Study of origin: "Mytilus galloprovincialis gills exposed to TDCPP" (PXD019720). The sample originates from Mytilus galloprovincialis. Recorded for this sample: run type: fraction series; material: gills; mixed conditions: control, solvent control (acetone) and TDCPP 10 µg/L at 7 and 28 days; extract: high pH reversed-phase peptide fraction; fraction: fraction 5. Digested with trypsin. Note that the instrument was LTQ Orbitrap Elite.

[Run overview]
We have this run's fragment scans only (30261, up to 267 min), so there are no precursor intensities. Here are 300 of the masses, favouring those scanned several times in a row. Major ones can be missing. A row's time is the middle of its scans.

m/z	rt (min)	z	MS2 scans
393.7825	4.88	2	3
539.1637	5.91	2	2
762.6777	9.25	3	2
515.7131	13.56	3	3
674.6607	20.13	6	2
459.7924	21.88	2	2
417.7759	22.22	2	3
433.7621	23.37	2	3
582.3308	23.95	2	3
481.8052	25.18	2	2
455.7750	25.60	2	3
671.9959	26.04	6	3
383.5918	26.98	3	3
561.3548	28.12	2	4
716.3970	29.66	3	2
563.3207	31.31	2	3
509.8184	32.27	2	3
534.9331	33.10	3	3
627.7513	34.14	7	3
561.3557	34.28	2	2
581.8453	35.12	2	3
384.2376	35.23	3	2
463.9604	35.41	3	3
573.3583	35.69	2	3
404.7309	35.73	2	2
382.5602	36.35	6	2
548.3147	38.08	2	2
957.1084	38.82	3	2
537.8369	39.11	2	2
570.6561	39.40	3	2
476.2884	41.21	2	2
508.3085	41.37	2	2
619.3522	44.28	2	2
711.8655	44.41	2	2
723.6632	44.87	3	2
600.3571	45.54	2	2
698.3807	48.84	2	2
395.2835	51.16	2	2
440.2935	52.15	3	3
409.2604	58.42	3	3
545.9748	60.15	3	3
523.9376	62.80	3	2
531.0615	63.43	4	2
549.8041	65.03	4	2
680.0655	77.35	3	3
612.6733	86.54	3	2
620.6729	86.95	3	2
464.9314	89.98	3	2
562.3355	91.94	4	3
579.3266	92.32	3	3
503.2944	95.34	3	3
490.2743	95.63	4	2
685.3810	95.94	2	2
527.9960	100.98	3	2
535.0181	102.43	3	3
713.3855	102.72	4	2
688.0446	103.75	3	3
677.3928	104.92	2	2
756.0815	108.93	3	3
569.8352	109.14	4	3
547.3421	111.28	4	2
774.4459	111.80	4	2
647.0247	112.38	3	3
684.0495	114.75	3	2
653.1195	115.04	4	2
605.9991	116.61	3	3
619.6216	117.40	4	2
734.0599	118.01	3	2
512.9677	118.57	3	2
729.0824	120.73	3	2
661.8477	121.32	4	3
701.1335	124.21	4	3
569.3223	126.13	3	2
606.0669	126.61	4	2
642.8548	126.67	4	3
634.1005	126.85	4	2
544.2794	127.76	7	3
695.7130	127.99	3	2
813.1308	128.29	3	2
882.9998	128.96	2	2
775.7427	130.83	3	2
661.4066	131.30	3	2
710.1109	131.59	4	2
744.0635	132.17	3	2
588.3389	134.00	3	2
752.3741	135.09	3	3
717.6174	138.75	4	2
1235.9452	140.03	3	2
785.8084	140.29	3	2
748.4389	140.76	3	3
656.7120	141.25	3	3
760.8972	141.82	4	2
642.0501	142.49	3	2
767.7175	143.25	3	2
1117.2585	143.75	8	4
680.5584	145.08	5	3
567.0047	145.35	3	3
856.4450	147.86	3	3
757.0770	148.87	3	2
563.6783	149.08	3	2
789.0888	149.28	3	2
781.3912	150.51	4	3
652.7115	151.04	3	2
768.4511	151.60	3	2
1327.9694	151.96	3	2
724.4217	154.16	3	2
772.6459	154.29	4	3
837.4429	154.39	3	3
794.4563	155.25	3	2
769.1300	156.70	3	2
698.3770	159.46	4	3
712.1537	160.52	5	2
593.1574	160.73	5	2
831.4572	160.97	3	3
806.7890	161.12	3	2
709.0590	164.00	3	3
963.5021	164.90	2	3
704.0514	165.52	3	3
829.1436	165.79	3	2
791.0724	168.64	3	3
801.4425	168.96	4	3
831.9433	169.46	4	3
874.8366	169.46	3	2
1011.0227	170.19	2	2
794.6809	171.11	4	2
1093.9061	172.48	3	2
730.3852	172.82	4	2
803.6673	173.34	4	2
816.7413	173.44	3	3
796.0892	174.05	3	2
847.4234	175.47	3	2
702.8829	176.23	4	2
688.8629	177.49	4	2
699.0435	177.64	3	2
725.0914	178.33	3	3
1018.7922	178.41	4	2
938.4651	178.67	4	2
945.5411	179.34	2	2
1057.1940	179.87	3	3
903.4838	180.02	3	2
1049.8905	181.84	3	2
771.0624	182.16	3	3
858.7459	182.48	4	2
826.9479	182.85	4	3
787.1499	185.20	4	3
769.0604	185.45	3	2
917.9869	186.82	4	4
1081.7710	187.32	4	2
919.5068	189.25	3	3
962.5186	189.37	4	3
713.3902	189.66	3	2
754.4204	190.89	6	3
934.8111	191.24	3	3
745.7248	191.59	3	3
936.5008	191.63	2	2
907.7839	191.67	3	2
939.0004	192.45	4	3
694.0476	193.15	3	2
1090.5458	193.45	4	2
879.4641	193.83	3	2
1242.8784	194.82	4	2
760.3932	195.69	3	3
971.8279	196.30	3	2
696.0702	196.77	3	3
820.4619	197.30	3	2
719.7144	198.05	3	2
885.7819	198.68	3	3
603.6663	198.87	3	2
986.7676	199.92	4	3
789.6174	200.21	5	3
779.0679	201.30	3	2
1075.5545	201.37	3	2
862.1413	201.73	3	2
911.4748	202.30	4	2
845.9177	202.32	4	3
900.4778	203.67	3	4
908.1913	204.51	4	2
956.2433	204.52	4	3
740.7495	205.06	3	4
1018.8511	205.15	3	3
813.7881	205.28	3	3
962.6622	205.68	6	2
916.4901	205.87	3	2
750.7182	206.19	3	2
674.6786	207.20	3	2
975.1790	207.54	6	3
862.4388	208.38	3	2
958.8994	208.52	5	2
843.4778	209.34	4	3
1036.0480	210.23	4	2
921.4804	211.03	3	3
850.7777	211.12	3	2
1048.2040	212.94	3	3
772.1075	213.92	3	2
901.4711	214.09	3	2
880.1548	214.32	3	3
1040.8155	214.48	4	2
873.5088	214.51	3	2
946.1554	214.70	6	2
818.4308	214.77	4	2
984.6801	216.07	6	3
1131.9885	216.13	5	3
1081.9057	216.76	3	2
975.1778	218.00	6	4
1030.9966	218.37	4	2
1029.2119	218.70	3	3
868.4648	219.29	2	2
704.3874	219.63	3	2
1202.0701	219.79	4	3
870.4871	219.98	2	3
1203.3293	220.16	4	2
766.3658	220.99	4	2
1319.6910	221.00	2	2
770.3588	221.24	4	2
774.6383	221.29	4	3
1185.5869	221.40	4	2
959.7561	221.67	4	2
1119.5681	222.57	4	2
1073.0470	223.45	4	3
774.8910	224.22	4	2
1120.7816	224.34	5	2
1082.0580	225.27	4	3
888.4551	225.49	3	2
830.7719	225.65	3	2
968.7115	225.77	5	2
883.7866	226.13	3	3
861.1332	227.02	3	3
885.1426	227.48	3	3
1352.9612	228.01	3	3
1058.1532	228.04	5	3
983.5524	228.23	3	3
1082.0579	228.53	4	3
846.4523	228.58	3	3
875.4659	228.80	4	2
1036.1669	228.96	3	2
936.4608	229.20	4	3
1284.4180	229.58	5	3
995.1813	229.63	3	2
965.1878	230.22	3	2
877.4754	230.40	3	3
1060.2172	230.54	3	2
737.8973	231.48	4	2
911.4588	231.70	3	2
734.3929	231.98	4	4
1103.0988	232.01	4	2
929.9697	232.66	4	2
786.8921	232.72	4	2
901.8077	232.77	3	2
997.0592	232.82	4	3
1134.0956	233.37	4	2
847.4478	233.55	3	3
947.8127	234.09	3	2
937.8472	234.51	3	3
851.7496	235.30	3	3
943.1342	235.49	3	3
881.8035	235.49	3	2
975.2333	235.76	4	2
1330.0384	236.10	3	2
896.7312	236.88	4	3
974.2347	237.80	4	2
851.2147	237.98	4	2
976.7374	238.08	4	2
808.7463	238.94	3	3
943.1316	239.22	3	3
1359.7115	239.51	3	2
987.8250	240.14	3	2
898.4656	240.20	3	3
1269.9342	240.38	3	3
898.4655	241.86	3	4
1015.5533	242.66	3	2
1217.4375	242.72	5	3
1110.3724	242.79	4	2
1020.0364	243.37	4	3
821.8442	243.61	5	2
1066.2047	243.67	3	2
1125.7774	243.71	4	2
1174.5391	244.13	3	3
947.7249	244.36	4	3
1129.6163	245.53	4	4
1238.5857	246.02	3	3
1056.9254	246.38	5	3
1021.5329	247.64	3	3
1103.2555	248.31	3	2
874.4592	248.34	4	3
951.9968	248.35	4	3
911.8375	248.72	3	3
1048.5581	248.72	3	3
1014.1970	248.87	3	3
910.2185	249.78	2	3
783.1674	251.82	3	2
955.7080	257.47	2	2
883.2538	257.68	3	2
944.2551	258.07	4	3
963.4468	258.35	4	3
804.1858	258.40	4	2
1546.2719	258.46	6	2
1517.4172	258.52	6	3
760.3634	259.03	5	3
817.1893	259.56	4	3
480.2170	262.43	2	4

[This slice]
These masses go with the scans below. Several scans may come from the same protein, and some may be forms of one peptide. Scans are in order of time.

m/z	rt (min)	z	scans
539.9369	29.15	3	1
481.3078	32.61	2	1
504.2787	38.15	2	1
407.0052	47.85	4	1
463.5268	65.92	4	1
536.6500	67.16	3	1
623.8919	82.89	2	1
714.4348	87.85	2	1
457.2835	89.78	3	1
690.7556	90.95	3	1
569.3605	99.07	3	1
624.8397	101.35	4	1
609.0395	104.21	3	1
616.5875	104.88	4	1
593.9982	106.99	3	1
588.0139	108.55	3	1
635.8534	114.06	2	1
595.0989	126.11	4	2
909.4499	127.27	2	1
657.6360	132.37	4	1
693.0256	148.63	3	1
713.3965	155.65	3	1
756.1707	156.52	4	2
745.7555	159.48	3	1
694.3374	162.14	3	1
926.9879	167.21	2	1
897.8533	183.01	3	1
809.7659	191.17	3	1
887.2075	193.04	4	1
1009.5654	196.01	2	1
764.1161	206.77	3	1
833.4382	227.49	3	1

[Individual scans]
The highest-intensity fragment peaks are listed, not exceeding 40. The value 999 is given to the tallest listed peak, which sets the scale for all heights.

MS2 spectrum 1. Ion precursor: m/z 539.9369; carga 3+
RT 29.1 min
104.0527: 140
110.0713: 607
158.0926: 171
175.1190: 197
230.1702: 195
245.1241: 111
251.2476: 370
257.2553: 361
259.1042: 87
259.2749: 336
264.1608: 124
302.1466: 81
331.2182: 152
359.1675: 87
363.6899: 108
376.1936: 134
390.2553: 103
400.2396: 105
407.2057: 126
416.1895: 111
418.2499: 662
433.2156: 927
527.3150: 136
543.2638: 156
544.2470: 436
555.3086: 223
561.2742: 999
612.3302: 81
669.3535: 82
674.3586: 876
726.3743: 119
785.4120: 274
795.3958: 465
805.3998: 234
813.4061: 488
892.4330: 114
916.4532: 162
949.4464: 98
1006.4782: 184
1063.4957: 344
Hits: {"[TMT6plex]-TSHGGGSIMQGGGSR": "75%", "another sequence or form": "25%"}
Fragment annotation: 104.0527 (imm M), 110.0713 (imm H), 158.0926 (y1-17), 175.1190 (y1), 230.1702 (intact tag), 245.1241 (y2-17), 259.1042 (internal GGGS), 302.1466 (y3-17), 331.2182 (b1), 359.1675 (y4-17), 363.6899 (b6^2+), 376.1936 (y4), 390.2553 (a2), 400.2396 (b2-18), 407.2057 (b7^2+), 416.1895 (y5-17), 418.2499 (b2), 433.2156 (y5), 527.3150 (a3), 543.2638 (y6-18), 544.2470 (y6-17), 555.3086 (b3), 561.2742 (y6), 612.3302 (b4), 669.3535 (b5), 726.3743 (b6), 785.4120 (a7), 795.3958 (b7-18), 805.3998 (y8), 813.4061 (b7), 892.4330 (y9), 949.4464 (y10), 1006.4782 (y11), 1063.4957 (y12)

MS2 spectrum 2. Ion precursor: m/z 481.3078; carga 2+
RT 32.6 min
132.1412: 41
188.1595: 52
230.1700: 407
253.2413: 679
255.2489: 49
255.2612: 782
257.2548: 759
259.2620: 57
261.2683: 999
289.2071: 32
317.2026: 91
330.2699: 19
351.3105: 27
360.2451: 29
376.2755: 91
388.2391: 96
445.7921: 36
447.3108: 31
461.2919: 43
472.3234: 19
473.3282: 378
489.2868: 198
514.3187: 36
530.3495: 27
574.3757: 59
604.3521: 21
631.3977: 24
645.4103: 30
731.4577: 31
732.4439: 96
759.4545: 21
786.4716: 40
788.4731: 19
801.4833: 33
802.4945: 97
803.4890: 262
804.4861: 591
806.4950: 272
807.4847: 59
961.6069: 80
Hits: not identified

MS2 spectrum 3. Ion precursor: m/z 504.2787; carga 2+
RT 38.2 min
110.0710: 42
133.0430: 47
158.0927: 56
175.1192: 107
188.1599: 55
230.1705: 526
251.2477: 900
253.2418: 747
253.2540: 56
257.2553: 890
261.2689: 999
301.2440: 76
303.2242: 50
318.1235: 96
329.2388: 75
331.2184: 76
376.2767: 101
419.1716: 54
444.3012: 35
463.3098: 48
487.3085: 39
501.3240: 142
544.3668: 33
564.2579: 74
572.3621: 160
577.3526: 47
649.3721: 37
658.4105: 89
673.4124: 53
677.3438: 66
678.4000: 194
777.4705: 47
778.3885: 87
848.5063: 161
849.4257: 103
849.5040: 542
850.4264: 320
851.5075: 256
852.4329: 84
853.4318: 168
Hits: {"[TMT6plex]-TIGATC[Carbamidomethyl]R": "90%"}
Source protein: Peroxisomal multifunctional enzyme type 2 (MGAL_10B024221, A0A8B6HP91)
Fragment annotation: 133.0430 (imm C(cam)), 158.0927 (y1-17), 175.1192 (y1), 230.1705 (intact tag), 303.2242 (a1), 318.1235 (y2-17), 331.2184 (b1), 419.1716 (y3-17), 444.3012 (b2), 501.3240 (b3), 544.3668 (a4), 564.2579 (y5), 572.3621 (b4), 673.4124 (b5), 677.3438 (y6)

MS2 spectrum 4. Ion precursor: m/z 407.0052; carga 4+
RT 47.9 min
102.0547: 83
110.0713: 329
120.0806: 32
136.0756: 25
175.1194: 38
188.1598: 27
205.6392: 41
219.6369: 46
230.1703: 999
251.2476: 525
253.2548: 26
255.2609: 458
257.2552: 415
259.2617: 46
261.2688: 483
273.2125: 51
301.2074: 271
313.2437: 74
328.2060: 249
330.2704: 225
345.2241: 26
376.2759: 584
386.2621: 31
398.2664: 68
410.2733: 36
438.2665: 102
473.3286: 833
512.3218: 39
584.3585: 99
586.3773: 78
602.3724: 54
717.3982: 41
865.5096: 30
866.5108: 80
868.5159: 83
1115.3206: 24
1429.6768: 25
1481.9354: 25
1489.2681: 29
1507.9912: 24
Hits: {"[TMT6plex]-AHK[TMT6plex]LDEPK[TMT6plex]": "99%"}
Source protein: Sulfhydryl light chain (MGAL_10B030682, A0A8B6HRK0)
Fragment annotation: 102.0547 (imm E), 110.0713 (imm H), 219.6369 (b2^2+), 230.1703 (intact tag), 273.2125 (a1), 301.2074 (b1), 376.2759 (y1), 398.2664 (b3^2+), 410.2733 (a2), 438.2665 (b2), 473.3286 (y2), 512.3218 (b5^2+), 584.3585 (y3-18), 586.3773 (internal K[TMT6plex]LD), 602.3724 (y3), 717.3982 (y4)

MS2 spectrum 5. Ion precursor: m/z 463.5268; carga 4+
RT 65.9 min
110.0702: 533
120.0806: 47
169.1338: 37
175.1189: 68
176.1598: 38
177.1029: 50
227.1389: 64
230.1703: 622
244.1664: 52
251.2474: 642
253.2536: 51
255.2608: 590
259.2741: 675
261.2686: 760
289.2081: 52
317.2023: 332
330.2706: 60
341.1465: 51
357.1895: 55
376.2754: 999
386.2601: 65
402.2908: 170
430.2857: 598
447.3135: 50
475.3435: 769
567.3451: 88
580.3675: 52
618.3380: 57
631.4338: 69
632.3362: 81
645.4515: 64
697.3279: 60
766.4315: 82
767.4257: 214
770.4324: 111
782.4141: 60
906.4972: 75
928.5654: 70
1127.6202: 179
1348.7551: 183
Hits: {"[TMT6plex]-SIHAERPGEGIVK[TMT6plex]": "99%"}
Source protein: UspA domain-containing protein (MGAL_10B083683, A0A8B6GGW1)
Fragment annotation: 110.0702 (imm H), 230.1703 (intact tag), 289.2081 (a1), 317.2023 (b1), 341.1465 (internal PGEG), 357.1895 (internal AER), 376.2754 (y1), 402.2908 (a2), 430.2857 (b2), 475.3435 (y2), 567.3451 (b3), 632.3362 (b10^2+), 645.4515 (y4), 767.4257 (b5), 906.4972 (b6-17), 928.5654 (y7)

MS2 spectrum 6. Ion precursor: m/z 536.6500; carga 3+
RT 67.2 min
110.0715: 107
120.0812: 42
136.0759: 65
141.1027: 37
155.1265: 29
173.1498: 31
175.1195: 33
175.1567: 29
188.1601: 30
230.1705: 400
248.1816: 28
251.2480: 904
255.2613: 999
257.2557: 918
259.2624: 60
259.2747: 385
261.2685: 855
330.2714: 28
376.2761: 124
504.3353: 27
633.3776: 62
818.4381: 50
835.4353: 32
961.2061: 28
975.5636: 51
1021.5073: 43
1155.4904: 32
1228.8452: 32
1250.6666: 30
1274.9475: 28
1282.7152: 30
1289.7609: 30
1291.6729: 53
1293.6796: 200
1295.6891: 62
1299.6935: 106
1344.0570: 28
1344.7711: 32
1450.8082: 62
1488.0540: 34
Hits: {"[TMT6plex]-K[TMT6plex]WSDEQK[TMT6plex]": "90%"}
Source protein: C-type lectin domain-containing protein (MGAL_10B070373, A0A8B6HEU0)
Fragment annotation: 230.1705 (intact tag), 376.2761 (y1), 504.3353 (y2), 633.3776 (y3), 835.4353 (y5), 975.5636 (b4), 1021.5073 (y6)

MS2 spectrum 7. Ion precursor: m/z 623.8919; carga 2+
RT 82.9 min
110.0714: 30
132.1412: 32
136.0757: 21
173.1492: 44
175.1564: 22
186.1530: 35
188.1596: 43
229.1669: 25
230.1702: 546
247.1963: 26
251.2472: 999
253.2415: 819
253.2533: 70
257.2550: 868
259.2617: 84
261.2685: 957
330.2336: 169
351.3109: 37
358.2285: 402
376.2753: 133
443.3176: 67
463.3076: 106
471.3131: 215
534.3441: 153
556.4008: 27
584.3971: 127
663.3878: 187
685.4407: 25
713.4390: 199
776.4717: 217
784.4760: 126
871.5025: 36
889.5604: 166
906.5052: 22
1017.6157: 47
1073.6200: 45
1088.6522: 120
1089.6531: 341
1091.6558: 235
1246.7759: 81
Hits: {"[TMT6plex]-QIIEASK[TMT6plex]": "90%"}
Source protein: Eukaryotic translation initiation factor 3 subunit M (MGAL_10B009980, A0A8B6FAS4)
Fragment annotation: 230.1702 (intact tag), 330.2336 (a1), 358.2285 (b1), 376.2753 (y1), 443.3176 (a2), 463.3076 (y2), 471.3131 (b2), 534.3441 (y3), 556.4008 (a3), 584.3971 (b3), 663.3878 (y4), 685.4407 (a4), 713.4390 (b4), 776.4717 (y5), 784.4760 (b5), 871.5025 (b6), 889.5604 (y6), 1246.7759 (precursor)

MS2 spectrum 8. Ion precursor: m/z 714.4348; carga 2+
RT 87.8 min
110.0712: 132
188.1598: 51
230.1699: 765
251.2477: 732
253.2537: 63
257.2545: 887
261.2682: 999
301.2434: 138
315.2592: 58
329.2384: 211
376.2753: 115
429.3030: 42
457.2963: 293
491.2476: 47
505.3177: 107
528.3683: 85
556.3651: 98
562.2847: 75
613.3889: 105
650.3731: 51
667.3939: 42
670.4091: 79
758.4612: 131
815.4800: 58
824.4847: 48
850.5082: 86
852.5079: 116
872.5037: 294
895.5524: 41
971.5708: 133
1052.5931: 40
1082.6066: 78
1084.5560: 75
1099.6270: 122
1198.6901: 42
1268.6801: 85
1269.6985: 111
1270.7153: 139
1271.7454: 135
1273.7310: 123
Hits: {"[TMT6plex]-VQVGGPGVEK[TMT6plex]": "99%"}
Source protein: Filamin (MGAL_10B076693, A0A8B6H907)
Fragment annotation: 230.1699 (intact tag), 301.2434 (a1), 329.2384 (b1), 376.2753 (y1), 429.3030 (a2), 457.2963 (b2), 505.3177 (y2), 528.3683 (a3), 556.3651 (b3), 613.3889 (b4), 670.4091 (b5), 758.4612 (y5), 815.4800 (y6), 824.4847 (b7), 872.5037 (y7), 971.5708 (y8), 1052.5931 (b9), 1082.6066 (y9-17), 1099.6270 (y9)

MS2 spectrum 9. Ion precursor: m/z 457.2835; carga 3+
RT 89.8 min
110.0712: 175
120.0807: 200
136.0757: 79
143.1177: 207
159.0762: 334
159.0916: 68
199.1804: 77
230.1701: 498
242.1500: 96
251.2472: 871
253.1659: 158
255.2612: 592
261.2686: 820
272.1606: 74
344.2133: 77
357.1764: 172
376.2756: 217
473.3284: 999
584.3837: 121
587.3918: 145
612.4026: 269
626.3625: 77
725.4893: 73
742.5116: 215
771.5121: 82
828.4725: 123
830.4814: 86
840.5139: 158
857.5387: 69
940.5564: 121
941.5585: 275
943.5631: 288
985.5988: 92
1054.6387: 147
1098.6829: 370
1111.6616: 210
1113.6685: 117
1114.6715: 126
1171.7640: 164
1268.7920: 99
Hits: {"TGILQDIRPK[TMT6plex]": "99%"}
Source protein: Uncharacterized protein (MGAL_10B091031, A0A8B6BW23)
Fragment annotation: 159.0762 (b2), 230.1701 (intact tag), 272.1606 (b3), 357.1764 (internal LQD), 376.2756 (y1), 473.3284 (y2), 612.4026 (y3-17), 725.4893 (y4-17), 742.5116 (y4), 840.5139 (y5-17), 857.5387 (y5), 985.5988 (y6), 1098.6829 (y7), 1268.7920 (y9)

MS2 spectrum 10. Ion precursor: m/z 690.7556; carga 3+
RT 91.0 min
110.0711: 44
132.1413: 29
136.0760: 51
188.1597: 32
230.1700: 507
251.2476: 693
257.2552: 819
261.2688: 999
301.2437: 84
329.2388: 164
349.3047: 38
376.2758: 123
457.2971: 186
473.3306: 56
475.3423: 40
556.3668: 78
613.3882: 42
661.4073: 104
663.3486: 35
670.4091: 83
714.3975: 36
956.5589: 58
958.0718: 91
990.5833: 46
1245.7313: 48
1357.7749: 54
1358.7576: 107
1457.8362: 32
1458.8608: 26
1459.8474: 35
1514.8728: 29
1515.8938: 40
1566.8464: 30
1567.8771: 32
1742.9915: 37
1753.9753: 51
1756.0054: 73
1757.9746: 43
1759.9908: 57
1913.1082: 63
Against scan 8, the neutral mass is about 642.39 Da heavier. Shared peaks include that scan's b1, b2, b3, b4, b5 and y1.
Hits: {"[TMT6plex]-VQVGGPGVEK[TMT6plex]GEVK[TMT6plex]": "99%"}
Source protein: Filamin (MGAL_10B076693, A0A8B6H907)
Fragment annotation: 230.1700 (intact tag), 301.2437 (a1), 329.2388 (b1), 376.2758 (y1), 457.2971 (b2), 475.3423 (y2), 556.3668 (b3), 613.3882 (b4), 661.4073 (y4), 670.4091 (b5)

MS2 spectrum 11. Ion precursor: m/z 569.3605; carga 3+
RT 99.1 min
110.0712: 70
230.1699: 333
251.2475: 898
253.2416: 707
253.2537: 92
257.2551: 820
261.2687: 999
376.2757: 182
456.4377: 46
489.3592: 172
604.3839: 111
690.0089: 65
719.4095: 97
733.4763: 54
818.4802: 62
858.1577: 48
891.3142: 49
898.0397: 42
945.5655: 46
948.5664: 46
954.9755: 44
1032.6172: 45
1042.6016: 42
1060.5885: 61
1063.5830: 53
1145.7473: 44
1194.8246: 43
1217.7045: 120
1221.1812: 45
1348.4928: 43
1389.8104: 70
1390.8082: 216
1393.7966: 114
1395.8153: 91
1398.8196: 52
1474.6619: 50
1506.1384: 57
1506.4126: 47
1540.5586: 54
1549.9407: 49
Hits: {"[TMT6plex]-SK[TMT6plex]LTVDDIK[TMT6plex]": "90%"}
Source protein: Glucose-6-phosphate 1-dehydrogenase (MGAL_10B052569, A0A8B6F4F8)
Fragment annotation: 230.1699 (intact tag), 376.2757 (y1), 489.3592 (y2), 604.3839 (y3), 719.4095 (y4), 818.4802 (y5), 1032.6172 (y7), 1217.7045 (b7)

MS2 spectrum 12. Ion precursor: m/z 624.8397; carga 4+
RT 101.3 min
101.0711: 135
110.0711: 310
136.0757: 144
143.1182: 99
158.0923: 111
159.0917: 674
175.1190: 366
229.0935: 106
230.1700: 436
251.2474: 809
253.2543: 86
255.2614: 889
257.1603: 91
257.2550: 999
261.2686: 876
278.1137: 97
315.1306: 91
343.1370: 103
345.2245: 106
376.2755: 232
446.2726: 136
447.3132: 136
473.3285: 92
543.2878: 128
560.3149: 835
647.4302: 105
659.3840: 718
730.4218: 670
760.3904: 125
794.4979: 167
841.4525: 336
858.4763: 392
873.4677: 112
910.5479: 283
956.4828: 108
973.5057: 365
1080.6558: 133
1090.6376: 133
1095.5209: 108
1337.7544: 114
Hits: {"[TMT6plex]-GK[TMT6plex]EHIGQEWDQAVNTAVR": "99%"}
Source protein: Erythrocyte membrane protein band 4.1 (MGAL_10B051816, A0A8B6ENJ2)
Fragment annotation: 101.0711 (imm Q), 110.0711 (imm H), 158.0923 (y1-17), 159.0917 (imm W), 175.1190 (y1), 230.1700 (intact tag), 257.1603 (y2-17), 315.1306 (internal GQE), 345.2245 (y3), 446.2726 (y4), 543.2878 (y5-17), 560.3149 (y5), 659.3840 (y6), 730.4218 (y7), 841.4525 (y8-17), 858.4763 (y8), 910.5479 (b4), 956.4828 (y9-17), 973.5057 (y9), 1080.6558 (b6), 1337.7544 (b8)

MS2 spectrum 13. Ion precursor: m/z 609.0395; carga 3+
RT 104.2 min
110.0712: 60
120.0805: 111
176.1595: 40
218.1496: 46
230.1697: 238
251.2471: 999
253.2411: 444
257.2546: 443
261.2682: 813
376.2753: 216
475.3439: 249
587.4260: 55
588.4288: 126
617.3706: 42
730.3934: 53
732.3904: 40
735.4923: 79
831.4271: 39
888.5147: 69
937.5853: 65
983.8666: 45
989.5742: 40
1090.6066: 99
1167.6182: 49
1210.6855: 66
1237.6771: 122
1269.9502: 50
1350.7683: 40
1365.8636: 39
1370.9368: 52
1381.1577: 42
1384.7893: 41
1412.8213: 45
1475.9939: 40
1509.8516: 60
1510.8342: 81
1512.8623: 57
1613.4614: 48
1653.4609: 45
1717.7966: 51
Hits: {"[TMT6plex]-K[TMT6plex]ADDTTFIVK[TMT6plex]": "99%"}
Source protein: Uncharacterized protein (MGAL_10B046583, A0A8B6GYZ5)
Fragment annotation: 120.0805 (imm F), 230.1697 (intact tag), 376.2753 (y1), 475.3439 (y2), 587.4260 (b1), 588.4288 (y3), 735.4923 (y4), 888.5147 (b4), 937.5853 (y6), 989.5742 (b5), 1090.6066 (b6), 1237.6771 (b7), 1350.7683 (b8)

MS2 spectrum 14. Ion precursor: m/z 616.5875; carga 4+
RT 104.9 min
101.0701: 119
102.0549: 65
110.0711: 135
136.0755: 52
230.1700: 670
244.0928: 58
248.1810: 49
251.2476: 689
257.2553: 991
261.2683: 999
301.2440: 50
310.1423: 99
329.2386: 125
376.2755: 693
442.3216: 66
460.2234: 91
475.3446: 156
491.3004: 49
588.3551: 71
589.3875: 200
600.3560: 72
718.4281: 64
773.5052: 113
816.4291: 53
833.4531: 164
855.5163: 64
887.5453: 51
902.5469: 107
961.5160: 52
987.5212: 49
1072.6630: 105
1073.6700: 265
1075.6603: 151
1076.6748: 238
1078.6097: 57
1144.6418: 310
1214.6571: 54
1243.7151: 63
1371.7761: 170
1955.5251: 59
Hits: {"[TMT6plex]-GK[TMT6plex]WGQEVQMQDENVK[TMT6plex]": "99%"}
Source protein: Galectin (MGAL_10B009328, A0A8B6G7F6)
Fragment annotation: 101.0701 (imm Q), 102.0549 (imm E), 230.1700 (intact tag), 376.2755 (y1), 475.3446 (y2), 589.3875 (y3), 718.4281 (y4), 816.4291 (y5-17), 833.4531 (y5), 887.5453 (b4), 961.5160 (y6), 1144.6418 (b6), 1243.7151 (b7), 1371.7761 (b8)

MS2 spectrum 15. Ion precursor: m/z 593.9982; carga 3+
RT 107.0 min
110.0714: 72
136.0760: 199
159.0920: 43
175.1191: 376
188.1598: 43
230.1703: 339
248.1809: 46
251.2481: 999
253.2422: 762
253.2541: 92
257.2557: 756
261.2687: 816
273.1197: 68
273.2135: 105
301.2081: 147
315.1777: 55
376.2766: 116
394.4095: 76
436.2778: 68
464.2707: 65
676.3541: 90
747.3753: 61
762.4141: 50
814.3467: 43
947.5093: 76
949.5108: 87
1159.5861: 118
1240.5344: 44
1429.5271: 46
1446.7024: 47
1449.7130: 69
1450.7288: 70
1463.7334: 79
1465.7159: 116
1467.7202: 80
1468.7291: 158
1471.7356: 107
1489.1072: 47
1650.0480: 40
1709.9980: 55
Hits: {"[TMT6plex]-AYPDK[TMT6plex]GWTLDR": "99%"}
Source protein: Uncharacterized protein (MGAL_10B091031, A0A8B6BW23)
Fragment annotation: 136.0760 (imm Y), 159.0920 (imm W), 175.1191 (y1), 230.1703 (intact tag), 273.1197 (y2-17), 273.2135 (a1), 301.2081 (b1), 436.2778 (a2), 464.2707 (b2), 676.3541 (b4), 747.3753 (y6)

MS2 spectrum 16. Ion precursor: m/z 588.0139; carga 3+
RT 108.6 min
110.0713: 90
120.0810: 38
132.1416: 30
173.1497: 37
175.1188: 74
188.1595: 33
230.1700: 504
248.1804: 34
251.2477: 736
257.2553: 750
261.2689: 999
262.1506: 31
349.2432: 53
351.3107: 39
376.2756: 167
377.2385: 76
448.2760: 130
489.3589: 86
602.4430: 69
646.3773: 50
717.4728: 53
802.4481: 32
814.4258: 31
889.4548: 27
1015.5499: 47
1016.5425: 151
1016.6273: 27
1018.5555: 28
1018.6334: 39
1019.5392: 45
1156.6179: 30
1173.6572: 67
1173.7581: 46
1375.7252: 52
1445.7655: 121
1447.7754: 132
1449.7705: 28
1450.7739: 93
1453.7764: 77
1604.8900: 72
Hits: {"[TMT6plex]-FAPTQDRDLLK[TMT6plex]": "90%"}
Source protein: Erythrocyte membrane protein band 4.1 (MGAL_10B051816, A0A8B6ENJ2)
Fragment annotation: 120.0810 (imm F), 230.1700 (intact tag), 349.2432 (a1), 376.2756 (y1), 377.2385 (b1), 448.2760 (b2), 489.3589 (y2), 602.4430 (y3), 646.3773 (b4), 717.4728 (y4), 889.4548 (b6)

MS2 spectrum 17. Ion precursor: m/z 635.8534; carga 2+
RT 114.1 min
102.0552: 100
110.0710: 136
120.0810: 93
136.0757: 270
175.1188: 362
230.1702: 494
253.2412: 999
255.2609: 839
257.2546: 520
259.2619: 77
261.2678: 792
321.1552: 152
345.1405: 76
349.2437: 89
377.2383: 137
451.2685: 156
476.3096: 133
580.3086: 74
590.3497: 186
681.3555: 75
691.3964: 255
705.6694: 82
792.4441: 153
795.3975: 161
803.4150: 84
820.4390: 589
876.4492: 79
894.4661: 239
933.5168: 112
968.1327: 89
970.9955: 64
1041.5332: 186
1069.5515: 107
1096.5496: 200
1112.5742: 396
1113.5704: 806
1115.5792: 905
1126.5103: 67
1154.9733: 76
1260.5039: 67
Hits: {"[TMT6plex]-FVNTELYR": "99%"}
Source protein: Uncharacterized protein (MGAL_10B091031, A0A8B6BW23)
Fragment annotation: 102.0552 (imm E), 120.0810 (imm F), 136.0757 (imm Y), 175.1188 (y1), 230.1702 (intact tag), 321.1552 (y2-17), 345.1405 (internal NTE), 349.2437 (a1), 377.2383 (b1), 451.2685 (y3), 476.3096 (b2), 580.3086 (y4), 590.3497 (b3), 681.3555 (y5), 691.3964 (b4), 792.4441 (a5), 795.3975 (y6), 803.4150 (b5-17), 820.4390 (b5), 876.4492 (y7-18), 894.4661 (y7), 933.5168 (b6)

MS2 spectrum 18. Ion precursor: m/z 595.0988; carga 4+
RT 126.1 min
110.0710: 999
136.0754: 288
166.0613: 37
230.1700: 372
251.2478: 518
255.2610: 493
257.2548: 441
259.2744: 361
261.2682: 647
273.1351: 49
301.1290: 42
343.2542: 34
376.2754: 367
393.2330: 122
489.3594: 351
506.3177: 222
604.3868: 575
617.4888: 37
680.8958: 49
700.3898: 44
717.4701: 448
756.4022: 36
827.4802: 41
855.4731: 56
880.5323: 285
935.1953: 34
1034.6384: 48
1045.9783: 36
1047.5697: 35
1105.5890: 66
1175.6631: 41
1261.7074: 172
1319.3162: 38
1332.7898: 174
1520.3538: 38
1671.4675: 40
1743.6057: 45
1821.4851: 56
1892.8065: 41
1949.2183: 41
Hits: {"[TMT6plex]-YIPK[TMT6plex]EN[Deamidated]GVHYIDIK[TMT6plex]": "90%"}
Source protein: Filamin (MGAL_10B076693, A0A8B6H907)
Fragment annotation: 110.0710 (imm H), 136.0754 (imm Y), 230.1700 (intact tag), 273.1351 (internal HY-28), 301.1290 (internal HY), 376.2754 (y1), 393.2330 (b1), 489.3594 (y2), 506.3177 (b2), 604.3868 (y3), 680.8958 (b8^2+), 717.4701 (y4), 855.4731 (internal PK[TMT6plex]EN[Deamidated]GV), 880.5323 (y5), 1261.7074 (b7)

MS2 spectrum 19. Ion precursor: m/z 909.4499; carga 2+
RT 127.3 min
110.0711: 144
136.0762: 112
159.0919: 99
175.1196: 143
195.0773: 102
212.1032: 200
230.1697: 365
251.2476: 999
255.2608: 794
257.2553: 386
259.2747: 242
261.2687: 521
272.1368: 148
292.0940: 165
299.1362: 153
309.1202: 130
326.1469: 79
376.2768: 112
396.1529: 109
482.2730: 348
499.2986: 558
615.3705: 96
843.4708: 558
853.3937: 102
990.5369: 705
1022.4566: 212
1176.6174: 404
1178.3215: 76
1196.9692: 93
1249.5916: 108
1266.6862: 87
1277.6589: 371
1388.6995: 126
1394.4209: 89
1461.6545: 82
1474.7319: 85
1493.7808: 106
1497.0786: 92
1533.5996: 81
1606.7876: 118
Hits: {"NPNSQTWFGSTVPLNR": "99%"}
Source protein: Uncharacterized protein (MGAL_10B091031, A0A8B6BW23)
Fragment annotation: 159.0919 (imm W), 175.1196 (y1), 195.0773 (b2-17), 212.1032 (b2), 272.1368 (y2-17), 299.1362 (internal PNS), 309.1202 (b3-17), 326.1469 (b3), 396.1529 (b4-17), 482.2730 (y4-17), 499.2986 (y4), 843.4708 (y8), 990.5369 (y9), 1176.6174 (y10), 1277.6589 (y11), 1388.6995 (y12-17), 1474.7319 (y13-18), 1606.7876 (y14)

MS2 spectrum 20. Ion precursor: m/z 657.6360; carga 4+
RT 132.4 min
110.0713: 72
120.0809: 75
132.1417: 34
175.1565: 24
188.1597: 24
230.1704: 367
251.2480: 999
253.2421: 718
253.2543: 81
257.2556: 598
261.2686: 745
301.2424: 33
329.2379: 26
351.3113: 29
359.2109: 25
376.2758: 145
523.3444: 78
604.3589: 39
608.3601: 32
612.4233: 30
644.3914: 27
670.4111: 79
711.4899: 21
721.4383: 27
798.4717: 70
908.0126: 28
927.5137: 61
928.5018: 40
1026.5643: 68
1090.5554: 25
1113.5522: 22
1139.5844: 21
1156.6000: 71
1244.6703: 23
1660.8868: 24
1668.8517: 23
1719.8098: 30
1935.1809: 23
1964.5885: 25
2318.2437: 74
Hits: {"[TMT6plex]-VK[TMT6plex]N[Deamidated]GEEQK[TMT6plex]VEQFFK[TMT6plex]": "80%", "another sequence or form": "20%"}
Source protein: Glucose-6-phosphate 1-dehydrogenase (MGAL_10B052569, A0A8B6F4F8), if the peptide is right
Fragment annotation: 120.0809 (imm F), 230.1704 (intact tag), 301.2424 (a1), 329.2379 (b1), 376.2758 (y1), 523.3444 (y2), 670.4111 (y3), 798.4717 (y4), 927.5137 (y5)

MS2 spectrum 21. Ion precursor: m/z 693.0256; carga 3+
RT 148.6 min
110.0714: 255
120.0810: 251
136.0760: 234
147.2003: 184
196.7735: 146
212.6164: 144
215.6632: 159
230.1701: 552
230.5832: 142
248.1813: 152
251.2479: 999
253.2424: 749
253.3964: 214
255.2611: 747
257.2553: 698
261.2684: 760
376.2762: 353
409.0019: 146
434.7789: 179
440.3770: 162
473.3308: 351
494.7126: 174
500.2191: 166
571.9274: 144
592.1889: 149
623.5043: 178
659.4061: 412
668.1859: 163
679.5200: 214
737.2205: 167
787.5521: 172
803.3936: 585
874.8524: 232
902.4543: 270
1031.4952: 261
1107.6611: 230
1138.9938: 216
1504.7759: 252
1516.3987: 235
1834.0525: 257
Hits: {"[TMT6plex]-DLGC[Carbamidomethyl]QVELNC[Carbamidomethyl]PWK[TMT6plex]": "80%", "another sequence or form": "20%"}
Source protein: Armadillo repeat-containing protein 6 (MGAL_10B009635, A0A8B6HU75), if the peptide is right
Fragment annotation: 230.1701 (intact tag), 376.2762 (y1), 659.4061 (y3), 803.3936 (b5), 902.4543 (b6), 1031.4952 (b7)

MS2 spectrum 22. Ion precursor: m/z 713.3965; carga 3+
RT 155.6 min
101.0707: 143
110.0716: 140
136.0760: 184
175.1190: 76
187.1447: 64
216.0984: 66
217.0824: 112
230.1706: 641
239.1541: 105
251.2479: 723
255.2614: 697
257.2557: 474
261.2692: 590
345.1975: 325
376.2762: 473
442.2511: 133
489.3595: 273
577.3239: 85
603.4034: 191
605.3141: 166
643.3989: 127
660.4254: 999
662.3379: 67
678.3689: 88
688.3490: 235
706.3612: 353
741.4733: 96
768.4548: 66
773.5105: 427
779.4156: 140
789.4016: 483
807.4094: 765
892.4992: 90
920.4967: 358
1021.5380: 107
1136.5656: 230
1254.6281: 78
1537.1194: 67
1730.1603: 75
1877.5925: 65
Hits: {"[TMT6plex]-DPYTTLTDTQIGNLK[TMT6plex]": "99%"}
Source protein: Uncharacterized protein (MGAL_10B091031, A0A8B6BW23)
Fragment annotation: 101.0707 (imm Q), 136.0760 (imm Y), 217.0824 (internal TD), 230.1706 (intact tag), 345.1975 (b1), 376.2762 (y1), 442.2511 (b2), 489.3595 (y2), 577.3239 (a3), 603.4034 (y3), 605.3141 (b3), 643.3989 (y4-17), 660.4254 (y4), 678.3689 (a4), 688.3490 (b4-18), 706.3612 (b4), 773.5105 (y5), 779.4156 (a5), 789.4016 (b5-18), 807.4094 (b5), 892.4992 (a6), 920.4967 (b6), 1021.5380 (b7), 1136.5656 (b8)

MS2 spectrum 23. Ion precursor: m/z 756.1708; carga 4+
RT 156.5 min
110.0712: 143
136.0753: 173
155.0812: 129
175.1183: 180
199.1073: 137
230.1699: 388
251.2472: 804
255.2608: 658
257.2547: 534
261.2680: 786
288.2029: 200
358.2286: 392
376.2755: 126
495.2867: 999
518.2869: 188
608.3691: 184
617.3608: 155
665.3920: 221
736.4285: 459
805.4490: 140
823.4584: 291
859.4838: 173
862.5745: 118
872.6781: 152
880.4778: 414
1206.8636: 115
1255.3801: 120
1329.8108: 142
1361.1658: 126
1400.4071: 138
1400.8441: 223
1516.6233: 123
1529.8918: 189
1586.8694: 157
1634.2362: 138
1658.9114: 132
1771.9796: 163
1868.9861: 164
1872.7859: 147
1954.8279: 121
Hits: {"[TMT6plex]-QHLGASGPETADVEALK[TMT6plex]LEVTELR": "99%"}
Source protein: c-Myc-binding protein (MGAL_10B092677, A0A8B6GPL4)
Fragment annotation: 110.0712 (imm H), 155.0812 (internal GP), 175.1183 (y1), 230.1699 (intact tag), 288.2029 (y2), 358.2286 (b1), 495.2867 (b2), 518.2869 (y4), 608.3691 (b3), 617.3608 (y5), 665.3920 (b4), 736.4285 (b5), 805.4490 (y21^3+), 823.4584 (b6), 859.4838 (y7), 880.4778 (b7), 1329.8108 (y9), 1400.8441 (y10), 1529.8918 (y11)

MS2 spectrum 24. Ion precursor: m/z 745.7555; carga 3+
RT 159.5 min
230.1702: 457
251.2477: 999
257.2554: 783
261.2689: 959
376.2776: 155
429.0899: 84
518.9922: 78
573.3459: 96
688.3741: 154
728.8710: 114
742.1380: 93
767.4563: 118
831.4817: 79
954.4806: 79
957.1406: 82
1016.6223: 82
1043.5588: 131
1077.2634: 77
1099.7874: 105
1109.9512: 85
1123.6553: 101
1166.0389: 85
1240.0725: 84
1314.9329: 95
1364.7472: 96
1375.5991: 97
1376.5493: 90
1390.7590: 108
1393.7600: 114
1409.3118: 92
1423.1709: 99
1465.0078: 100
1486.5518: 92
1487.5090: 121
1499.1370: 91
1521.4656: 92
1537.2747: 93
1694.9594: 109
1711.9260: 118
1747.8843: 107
Hits: {"[TMT6plex]-TLEDK[TMT6plex]FFEYEVK[TMT6plex]": "90%"}
Source protein: V-type proton ATPase subunit (MGAL_10B042945, A0A8B6G7D2)
Fragment annotation: 230.1702 (intact tag), 376.2776 (y1), 573.3459 (b3), 688.3741 (b4), 767.4563 (y4), 1043.5588 (y6)

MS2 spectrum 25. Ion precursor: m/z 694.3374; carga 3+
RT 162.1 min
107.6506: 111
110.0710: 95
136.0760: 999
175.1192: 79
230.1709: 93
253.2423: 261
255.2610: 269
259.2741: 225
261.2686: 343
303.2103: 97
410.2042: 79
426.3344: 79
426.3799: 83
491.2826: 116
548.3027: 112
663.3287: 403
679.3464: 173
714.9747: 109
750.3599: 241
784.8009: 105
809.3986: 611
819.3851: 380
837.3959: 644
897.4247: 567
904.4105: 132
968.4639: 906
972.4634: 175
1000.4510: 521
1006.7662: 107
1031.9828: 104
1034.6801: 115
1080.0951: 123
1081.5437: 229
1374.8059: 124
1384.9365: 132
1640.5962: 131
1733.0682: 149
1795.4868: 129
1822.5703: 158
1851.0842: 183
Hits: {"[TMT6plex]-GFGGDSSYLASMNNYIR": "99%"}
Source protein: Ras GTPase-activating-like protein IQGAP1 (MGAL_10B071058, A0A8B6EJ05)
Fragment annotation: 136.0760 (imm Y), 175.1192 (y1), 230.1709 (intact tag), 491.2826 (b3), 548.3027 (b4), 663.3287 (b5), 679.3464 (y5), 750.3599 (b6), 809.3986 (a7), 819.3851 (b7-18), 837.3959 (b7), 897.4247 (y7), 968.4639 (y8), 972.4634 (a8), 1000.4510 (b8), 1081.5437 (y9)

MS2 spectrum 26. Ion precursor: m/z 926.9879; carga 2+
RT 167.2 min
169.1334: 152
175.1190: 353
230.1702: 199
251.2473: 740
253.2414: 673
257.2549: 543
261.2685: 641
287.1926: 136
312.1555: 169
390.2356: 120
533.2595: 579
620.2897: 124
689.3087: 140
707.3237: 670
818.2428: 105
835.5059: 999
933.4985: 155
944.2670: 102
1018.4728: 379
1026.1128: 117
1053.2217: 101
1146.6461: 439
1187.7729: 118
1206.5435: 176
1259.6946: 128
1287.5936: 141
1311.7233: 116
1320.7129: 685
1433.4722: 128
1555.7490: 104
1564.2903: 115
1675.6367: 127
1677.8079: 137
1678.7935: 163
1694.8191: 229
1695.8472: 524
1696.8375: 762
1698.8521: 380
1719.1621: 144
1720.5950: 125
Hits: {"[TMT6plex]-GMDSSPVDTSVFILR": "99%"}
Source protein: Sulfhydryl light chain (MGAL_10B030682, A0A8B6HRK0)
Fragment annotation: 175.1190 (y1), 230.1702 (intact tag), 287.1926 (b1), 312.1555 (internal PVD), 390.2356 (a2), 533.2595 (b3), 620.2897 (b4), 689.3087 (b5-18), 707.3237 (b5), 835.5059 (y7), 933.4985 (y8-17), 1018.4728 (b8), 1146.6461 (y10), 1206.5435 (b10), 1287.5936 (b11-18), 1320.7129 (y12)

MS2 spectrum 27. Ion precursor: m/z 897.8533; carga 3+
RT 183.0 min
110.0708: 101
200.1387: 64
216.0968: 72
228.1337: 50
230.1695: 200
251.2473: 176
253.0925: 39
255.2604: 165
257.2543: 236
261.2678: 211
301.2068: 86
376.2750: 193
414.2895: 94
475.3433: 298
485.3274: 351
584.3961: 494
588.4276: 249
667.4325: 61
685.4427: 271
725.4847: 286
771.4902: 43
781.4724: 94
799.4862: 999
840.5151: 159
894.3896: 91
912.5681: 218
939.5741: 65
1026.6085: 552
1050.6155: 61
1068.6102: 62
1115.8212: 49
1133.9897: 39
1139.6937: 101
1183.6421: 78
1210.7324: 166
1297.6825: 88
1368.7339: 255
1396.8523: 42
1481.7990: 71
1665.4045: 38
Hits: {"[TMT6plex]-ALAVTNINLAIANDEVDHLVK[TMT6plex]": "99%"}
Source protein: Ras GTPase-activating-like protein IQGAP1 (MGAL_10B071058, A0A8B6EJ05)
Fragment annotation: 110.0708 (imm H), 200.1387 (internal NI-28), 216.0968 (internal TN), 228.1337 (internal NI), 230.1695 (intact tag), 253.0925 (internal DH), 301.2068 (b1), 376.2750 (y1), 414.2895 (b2), 475.3433 (y2), 485.3274 (b3), 584.3961 (b4), 588.4276 (y3), 667.4325 (b5-18), 685.4427 (b5), 725.4847 (y4), 771.4902 (a6), 781.4724 (b6-18), 799.4862 (b6), 840.5151 (y5), 912.5681 (b7), 939.5741 (y6), 1026.6085 (b8), 1050.6155 (y7-18), 1139.6937 (b9), 1183.6421 (y8), 1210.7324 (b10), 1297.6825 (y9), 1368.7339 (y10), 1481.7990 (y11)

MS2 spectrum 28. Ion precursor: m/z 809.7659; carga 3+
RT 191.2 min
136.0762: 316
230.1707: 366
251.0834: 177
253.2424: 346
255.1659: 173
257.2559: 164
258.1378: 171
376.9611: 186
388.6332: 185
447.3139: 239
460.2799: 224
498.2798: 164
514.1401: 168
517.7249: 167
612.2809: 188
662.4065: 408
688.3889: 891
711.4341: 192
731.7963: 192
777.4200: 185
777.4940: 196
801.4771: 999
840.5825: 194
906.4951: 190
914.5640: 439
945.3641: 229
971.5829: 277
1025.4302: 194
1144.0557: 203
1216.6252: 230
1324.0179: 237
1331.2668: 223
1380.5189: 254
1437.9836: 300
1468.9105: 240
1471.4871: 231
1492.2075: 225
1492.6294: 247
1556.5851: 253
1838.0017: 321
Hits: {"[TMT6plex]-VMIDLLGTYTEDNASQAK[TMT6plex]": "90%"}
Source protein: Eukaryotic translation initiation factor 3 subunit M (MGAL_10B009980, A0A8B6FAS4)
Fragment annotation: 136.0762 (imm Y), 230.1707 (intact tag), 447.3139 (y2), 460.2799 (b2), 662.4065 (y4), 688.3889 (b4), 801.4771 (b5), 914.5640 (b6), 971.5829 (b7)

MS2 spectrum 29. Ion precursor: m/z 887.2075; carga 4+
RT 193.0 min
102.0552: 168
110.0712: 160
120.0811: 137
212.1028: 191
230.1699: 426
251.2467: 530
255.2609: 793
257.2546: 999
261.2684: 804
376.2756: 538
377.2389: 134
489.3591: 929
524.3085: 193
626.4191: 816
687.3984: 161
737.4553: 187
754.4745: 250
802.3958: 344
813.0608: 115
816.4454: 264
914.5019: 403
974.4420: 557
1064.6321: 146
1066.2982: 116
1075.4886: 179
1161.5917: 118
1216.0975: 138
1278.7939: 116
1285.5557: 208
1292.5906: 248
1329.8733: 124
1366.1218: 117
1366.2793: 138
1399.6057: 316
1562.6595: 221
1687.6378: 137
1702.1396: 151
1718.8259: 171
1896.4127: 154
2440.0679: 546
Hits: {"[TMT6plex]-FFYDGDTLK[TMT6plex]DVDAETVDELC[Carbamidomethyl]QHLK[TMT6plex]": "90%"}
Source protein: Uncharacterized protein (MGAL_10B007154, A0A8B6E653)
Fragment annotation: 102.0552 (imm E), 110.0712 (imm H), 120.0811 (imm F), 230.1699 (intact tag), 376.2756 (y1), 377.2389 (b1), 489.3591 (y2), 524.3085 (b2), 626.4191 (y3), 737.4553 (y4-17), 754.4745 (y4), 802.3958 (b4), 914.5019 (y5), 974.4420 (b6), 1075.4886 (b7)

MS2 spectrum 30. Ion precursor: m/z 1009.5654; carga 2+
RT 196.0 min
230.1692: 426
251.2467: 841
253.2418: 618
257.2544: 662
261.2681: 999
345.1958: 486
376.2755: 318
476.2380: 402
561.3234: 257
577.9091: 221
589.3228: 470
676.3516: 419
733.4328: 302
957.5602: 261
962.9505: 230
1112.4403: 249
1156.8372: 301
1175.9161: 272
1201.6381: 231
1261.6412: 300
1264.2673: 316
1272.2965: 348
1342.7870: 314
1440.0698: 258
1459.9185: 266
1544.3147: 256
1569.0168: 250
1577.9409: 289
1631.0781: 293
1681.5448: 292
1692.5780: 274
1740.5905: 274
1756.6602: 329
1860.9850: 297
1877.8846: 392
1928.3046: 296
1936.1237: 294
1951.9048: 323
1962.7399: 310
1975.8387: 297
Hits: {"[TMT6plex]-DMLSPLVNSVIEDK[TMT6plex]": "90%"}
Source protein: Ras GTPase-activating-like protein IQGAP1 (MGAL_10B071058, A0A8B6EJ05)
Fragment annotation: 230.1692 (intact tag), 345.1958 (b1), 376.2755 (y1), 476.2380 (b2), 561.3234 (a3), 589.3228 (b3), 676.3516 (b4), 733.4328 (y4), 1342.7870 (y10)

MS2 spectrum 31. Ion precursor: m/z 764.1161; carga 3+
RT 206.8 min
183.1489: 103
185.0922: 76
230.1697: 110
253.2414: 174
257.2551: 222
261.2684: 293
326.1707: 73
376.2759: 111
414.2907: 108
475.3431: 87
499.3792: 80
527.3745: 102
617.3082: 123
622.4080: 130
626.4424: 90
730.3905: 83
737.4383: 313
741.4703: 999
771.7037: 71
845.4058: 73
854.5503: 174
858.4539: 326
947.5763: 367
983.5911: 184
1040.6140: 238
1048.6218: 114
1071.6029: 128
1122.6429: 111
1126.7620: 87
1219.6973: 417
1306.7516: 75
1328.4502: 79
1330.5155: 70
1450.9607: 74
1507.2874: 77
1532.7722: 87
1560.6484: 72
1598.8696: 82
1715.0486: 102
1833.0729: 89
Hits: {"[TMT6plex]-ALIVDIEGTTTPIDFVK[TMT6plex]": "99%"}
Source protein: Enolase-phosphatase E1 (MGAL_10B007810, A0A8B6D901)
Fragment annotation: 230.1697 (intact tag), 326.1707 (internal PID), 376.2759 (y1), 414.2907 (b2), 475.3431 (y2), 499.3792 (a3), 527.3745 (b3), 622.4080 (y3), 626.4424 (b4), 737.4383 (y4), 741.4703 (b5), 854.5503 (b6), 947.5763 (y6), 983.5911 (b7), 1040.6140 (b8), 1048.6218 (y7)

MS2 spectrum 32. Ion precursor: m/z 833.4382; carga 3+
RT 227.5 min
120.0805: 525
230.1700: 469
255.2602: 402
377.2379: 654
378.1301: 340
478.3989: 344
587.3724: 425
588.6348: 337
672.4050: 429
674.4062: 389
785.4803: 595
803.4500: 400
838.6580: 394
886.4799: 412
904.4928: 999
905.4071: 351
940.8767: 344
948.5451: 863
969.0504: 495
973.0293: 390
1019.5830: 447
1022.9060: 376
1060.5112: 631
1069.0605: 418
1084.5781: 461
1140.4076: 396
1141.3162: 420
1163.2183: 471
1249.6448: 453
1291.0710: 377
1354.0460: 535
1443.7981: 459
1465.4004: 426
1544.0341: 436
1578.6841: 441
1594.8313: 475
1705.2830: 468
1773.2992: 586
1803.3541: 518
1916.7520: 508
Hits: {"[TMT6plex]-FPLSETPTFDDAYIIGDIVR": "99%"}
Source protein: Cadherin-like beta-sandwich-like domain-containing protein (MGAL_10B076900, A0A8B6DQ01)
Fragment annotation: 120.0805 (imm F), 230.1700 (intact tag), 377.2379 (b1), 378.1301 (internal FDD), 587.3724 (b3), 672.4050 (y6), 674.4062 (b4), 785.4803 (y7), 803.4500 (b5), 886.4799 (b6-18), 904.4928 (b6), 948.5451 (y8), 1019.5830 (y9), 1084.5781 (b8-18), 1249.6448 (b9), 1594.8313 (y14)

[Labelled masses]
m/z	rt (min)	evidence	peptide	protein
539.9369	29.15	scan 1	[TMT6plex]-TSHGGGSIMQGGGSR (uncertain)	-
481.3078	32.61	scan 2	not assigned	-
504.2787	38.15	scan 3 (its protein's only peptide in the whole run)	[TMT6plex]-TIGATC[Carbamidomethyl]R	Peroxisomal multifunctional enzyme type 2 (A0A8B6HP91) (rests on one peptide)
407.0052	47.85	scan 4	[TMT6plex]-AHK[TMT6plex]LDEPK[TMT6plex]	Sulfhydryl light chain (A0A8B6HRK0)
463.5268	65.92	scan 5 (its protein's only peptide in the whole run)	[TMT6plex]-SIHAERPGEGIVK[TMT6plex]	UspA domain-containing protein (A0A8B6GGW1) (rests on one peptide)
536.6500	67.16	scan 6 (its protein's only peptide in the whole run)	[TMT6plex]-K[TMT6plex]WSDEQK[TMT6plex]	C-type lectin domain-containing protein (A0A8B6HEU0) (rests on one peptide)
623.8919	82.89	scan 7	[TMT6plex]-QIIEASK[TMT6plex]	Eukaryotic translation initiation factor 3 subunit M (A0A8B6FAS4)
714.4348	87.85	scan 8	[TMT6plex]-VQVGGPGVEK[TMT6plex]	Filamin (A0A8B6H907)
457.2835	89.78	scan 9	TGILQDIRPK[TMT6plex]	Uncharacterized protein (A0A8B6BW23)
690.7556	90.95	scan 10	[TMT6plex]-VQVGGPGVEK[TMT6plex]GEVK[TMT6plex]	Filamin (A0A8B6H907)
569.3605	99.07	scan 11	[TMT6plex]-SK[TMT6plex]LTVDDIK[TMT6plex]	Glucose-6-phosphate 1-dehydrogenase (A0A8B6F4F8)
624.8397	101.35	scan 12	[TMT6plex]-GK[TMT6plex]EHIGQEWDQAVNTAVR	Erythrocyte membrane protein band 4.1 (A0A8B6ENJ2)
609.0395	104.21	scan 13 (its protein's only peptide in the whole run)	[TMT6plex]-K[TMT6plex]ADDTTFIVK[TMT6plex]	Uncharacterized protein (A0A8B6GYZ5) (rests on one peptide)
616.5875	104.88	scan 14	[TMT6plex]-GK[TMT6plex]WGQEVQMQDENVK[TMT6plex]	Galectin (A0A8B6G7F6)
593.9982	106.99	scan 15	[TMT6plex]-AYPDK[TMT6plex]GWTLDR	Uncharacterized protein (A0A8B6BW23)
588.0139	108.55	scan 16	[TMT6plex]-FAPTQDRDLLK[TMT6plex]	Erythrocyte membrane protein band 4.1 (A0A8B6ENJ2)
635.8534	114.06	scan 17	[TMT6plex]-FVNTELYR	Uncharacterized protein (A0A8B6BW23)
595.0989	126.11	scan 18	[TMT6plex]-YIPK[TMT6plex]EN[Deamidated]GVHYIDIK[TMT6plex]	Filamin (A0A8B6H907)
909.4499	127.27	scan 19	NPNSQTWFGSTVPLNR	Uncharacterized protein (A0A8B6BW23)
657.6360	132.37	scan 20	[TMT6plex]-VK[TMT6plex]N[Deamidated]GEEQK[TMT6plex]VEQFFK[TMT6plex] (uncertain)	Glucose-6-phosphate 1-dehydrogenase (A0A8B6F4F8), if the peptide is right
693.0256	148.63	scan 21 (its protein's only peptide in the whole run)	[TMT6plex]-DLGC[Carbamidomethyl]QVELNC[Carbamidomethyl]PWK[TMT6plex] (uncertain)	Armadillo repeat-containing protein 6 (A0A8B6HU75), if the peptide is right (rests on one peptide)
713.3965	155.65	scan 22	[TMT6plex]-DPYTTLTDTQIGNLK[TMT6plex]	Uncharacterized protein (A0A8B6BW23)
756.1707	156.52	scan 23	[TMT6plex]-QHLGASGPETADVEALK[TMT6plex]LEVTELR	c-Myc-binding protein (A0A8B6GPL4)
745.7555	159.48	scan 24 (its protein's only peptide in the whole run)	[TMT6plex]-TLEDK[TMT6plex]FFEYEVK[TMT6plex]	V-type proton ATPase subunit (A0A8B6G7D2) (rests on one peptide)
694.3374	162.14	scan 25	[TMT6plex]-GFGGDSSYLASMNNYIR	Ras GTPase-activating-like protein IQGAP1 (A0A8B6EJ05)
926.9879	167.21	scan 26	[TMT6plex]-GMDSSPVDTSVFILR	Sulfhydryl light chain (A0A8B6HRK0)
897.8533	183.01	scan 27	[TMT6plex]-ALAVTNINLAIANDEVDHLVK[TMT6plex]	Ras GTPase-activating-like protein IQGAP1 (A0A8B6EJ05)
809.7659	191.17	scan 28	[TMT6plex]-VMIDLLGTYTEDNASQAK[TMT6plex]	Eukaryotic translation initiation factor 3 subunit M (A0A8B6FAS4)
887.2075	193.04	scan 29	[TMT6plex]-FFYDGDTLK[TMT6plex]DVDAETVDELC[Carbamidomethyl]QHLK[TMT6plex]	Uncharacterized protein (A0A8B6E653)
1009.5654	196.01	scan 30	[TMT6plex]-DMLSPLVNSVIEDK[TMT6plex]	Ras GTPase-activating-like protein IQGAP1 (A0A8B6EJ05)
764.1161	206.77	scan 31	[TMT6plex]-ALIVDIEGTTTPIDFVK[TMT6plex]	Enolase-phosphatase E1 (A0A8B6D901)
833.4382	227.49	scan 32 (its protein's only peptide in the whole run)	[TMT6plex]-FPLSETPTFDDAYIIGDIVR	Cadherin-like beta-sandwich-like domain-containing protein (A0A8B6DQ01) (rests on one peptide)

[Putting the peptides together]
- Scans 4 and 26: 2 peptides of Sulfhydryl light chain (MGAL_10B030682, A0A8B6HRK0). These scans cover residues 425-432 and 480-494 of its 781 residues.
- Scans 7 and 28: 2 peptides of Eukaryotic translation initiation factor 3 subunit M (MGAL_10B009980, A0A8B6FAS4). These scans cover residues 44-50 and 187-204 of its 385 residues.
- Scans 8, 10 and 18: 3 peptides of Filamin (MGAL_10B076693, A0A8B6H907). These scans cover residues 455-468 and 606-619 of its 855 residues.
- Scans 9, 15, 17, 19 and 22: 5 peptides of Uncharacterized protein (MGAL_10B091031, A0A8B6BW23). These scans cover residues 17-31, 46-56, 122-129 and 155-180 of its 247 residues.
- Scans 12 and 16: 2 peptides of Erythrocyte membrane protein band 4.1 (MGAL_10B051816, A0A8B6ENJ2). These scans cover residues 171-181 and 556-573 of its 659 residues.
- Scans 25, 27 and 30: 3 peptides of Ras GTPase-activating-like protein IQGAP1 (MGAL_10B071058, A0A8B6EJ05). These scans cover residues 392-412, 1069-1082 and 1239-1255 of its 1665 residues.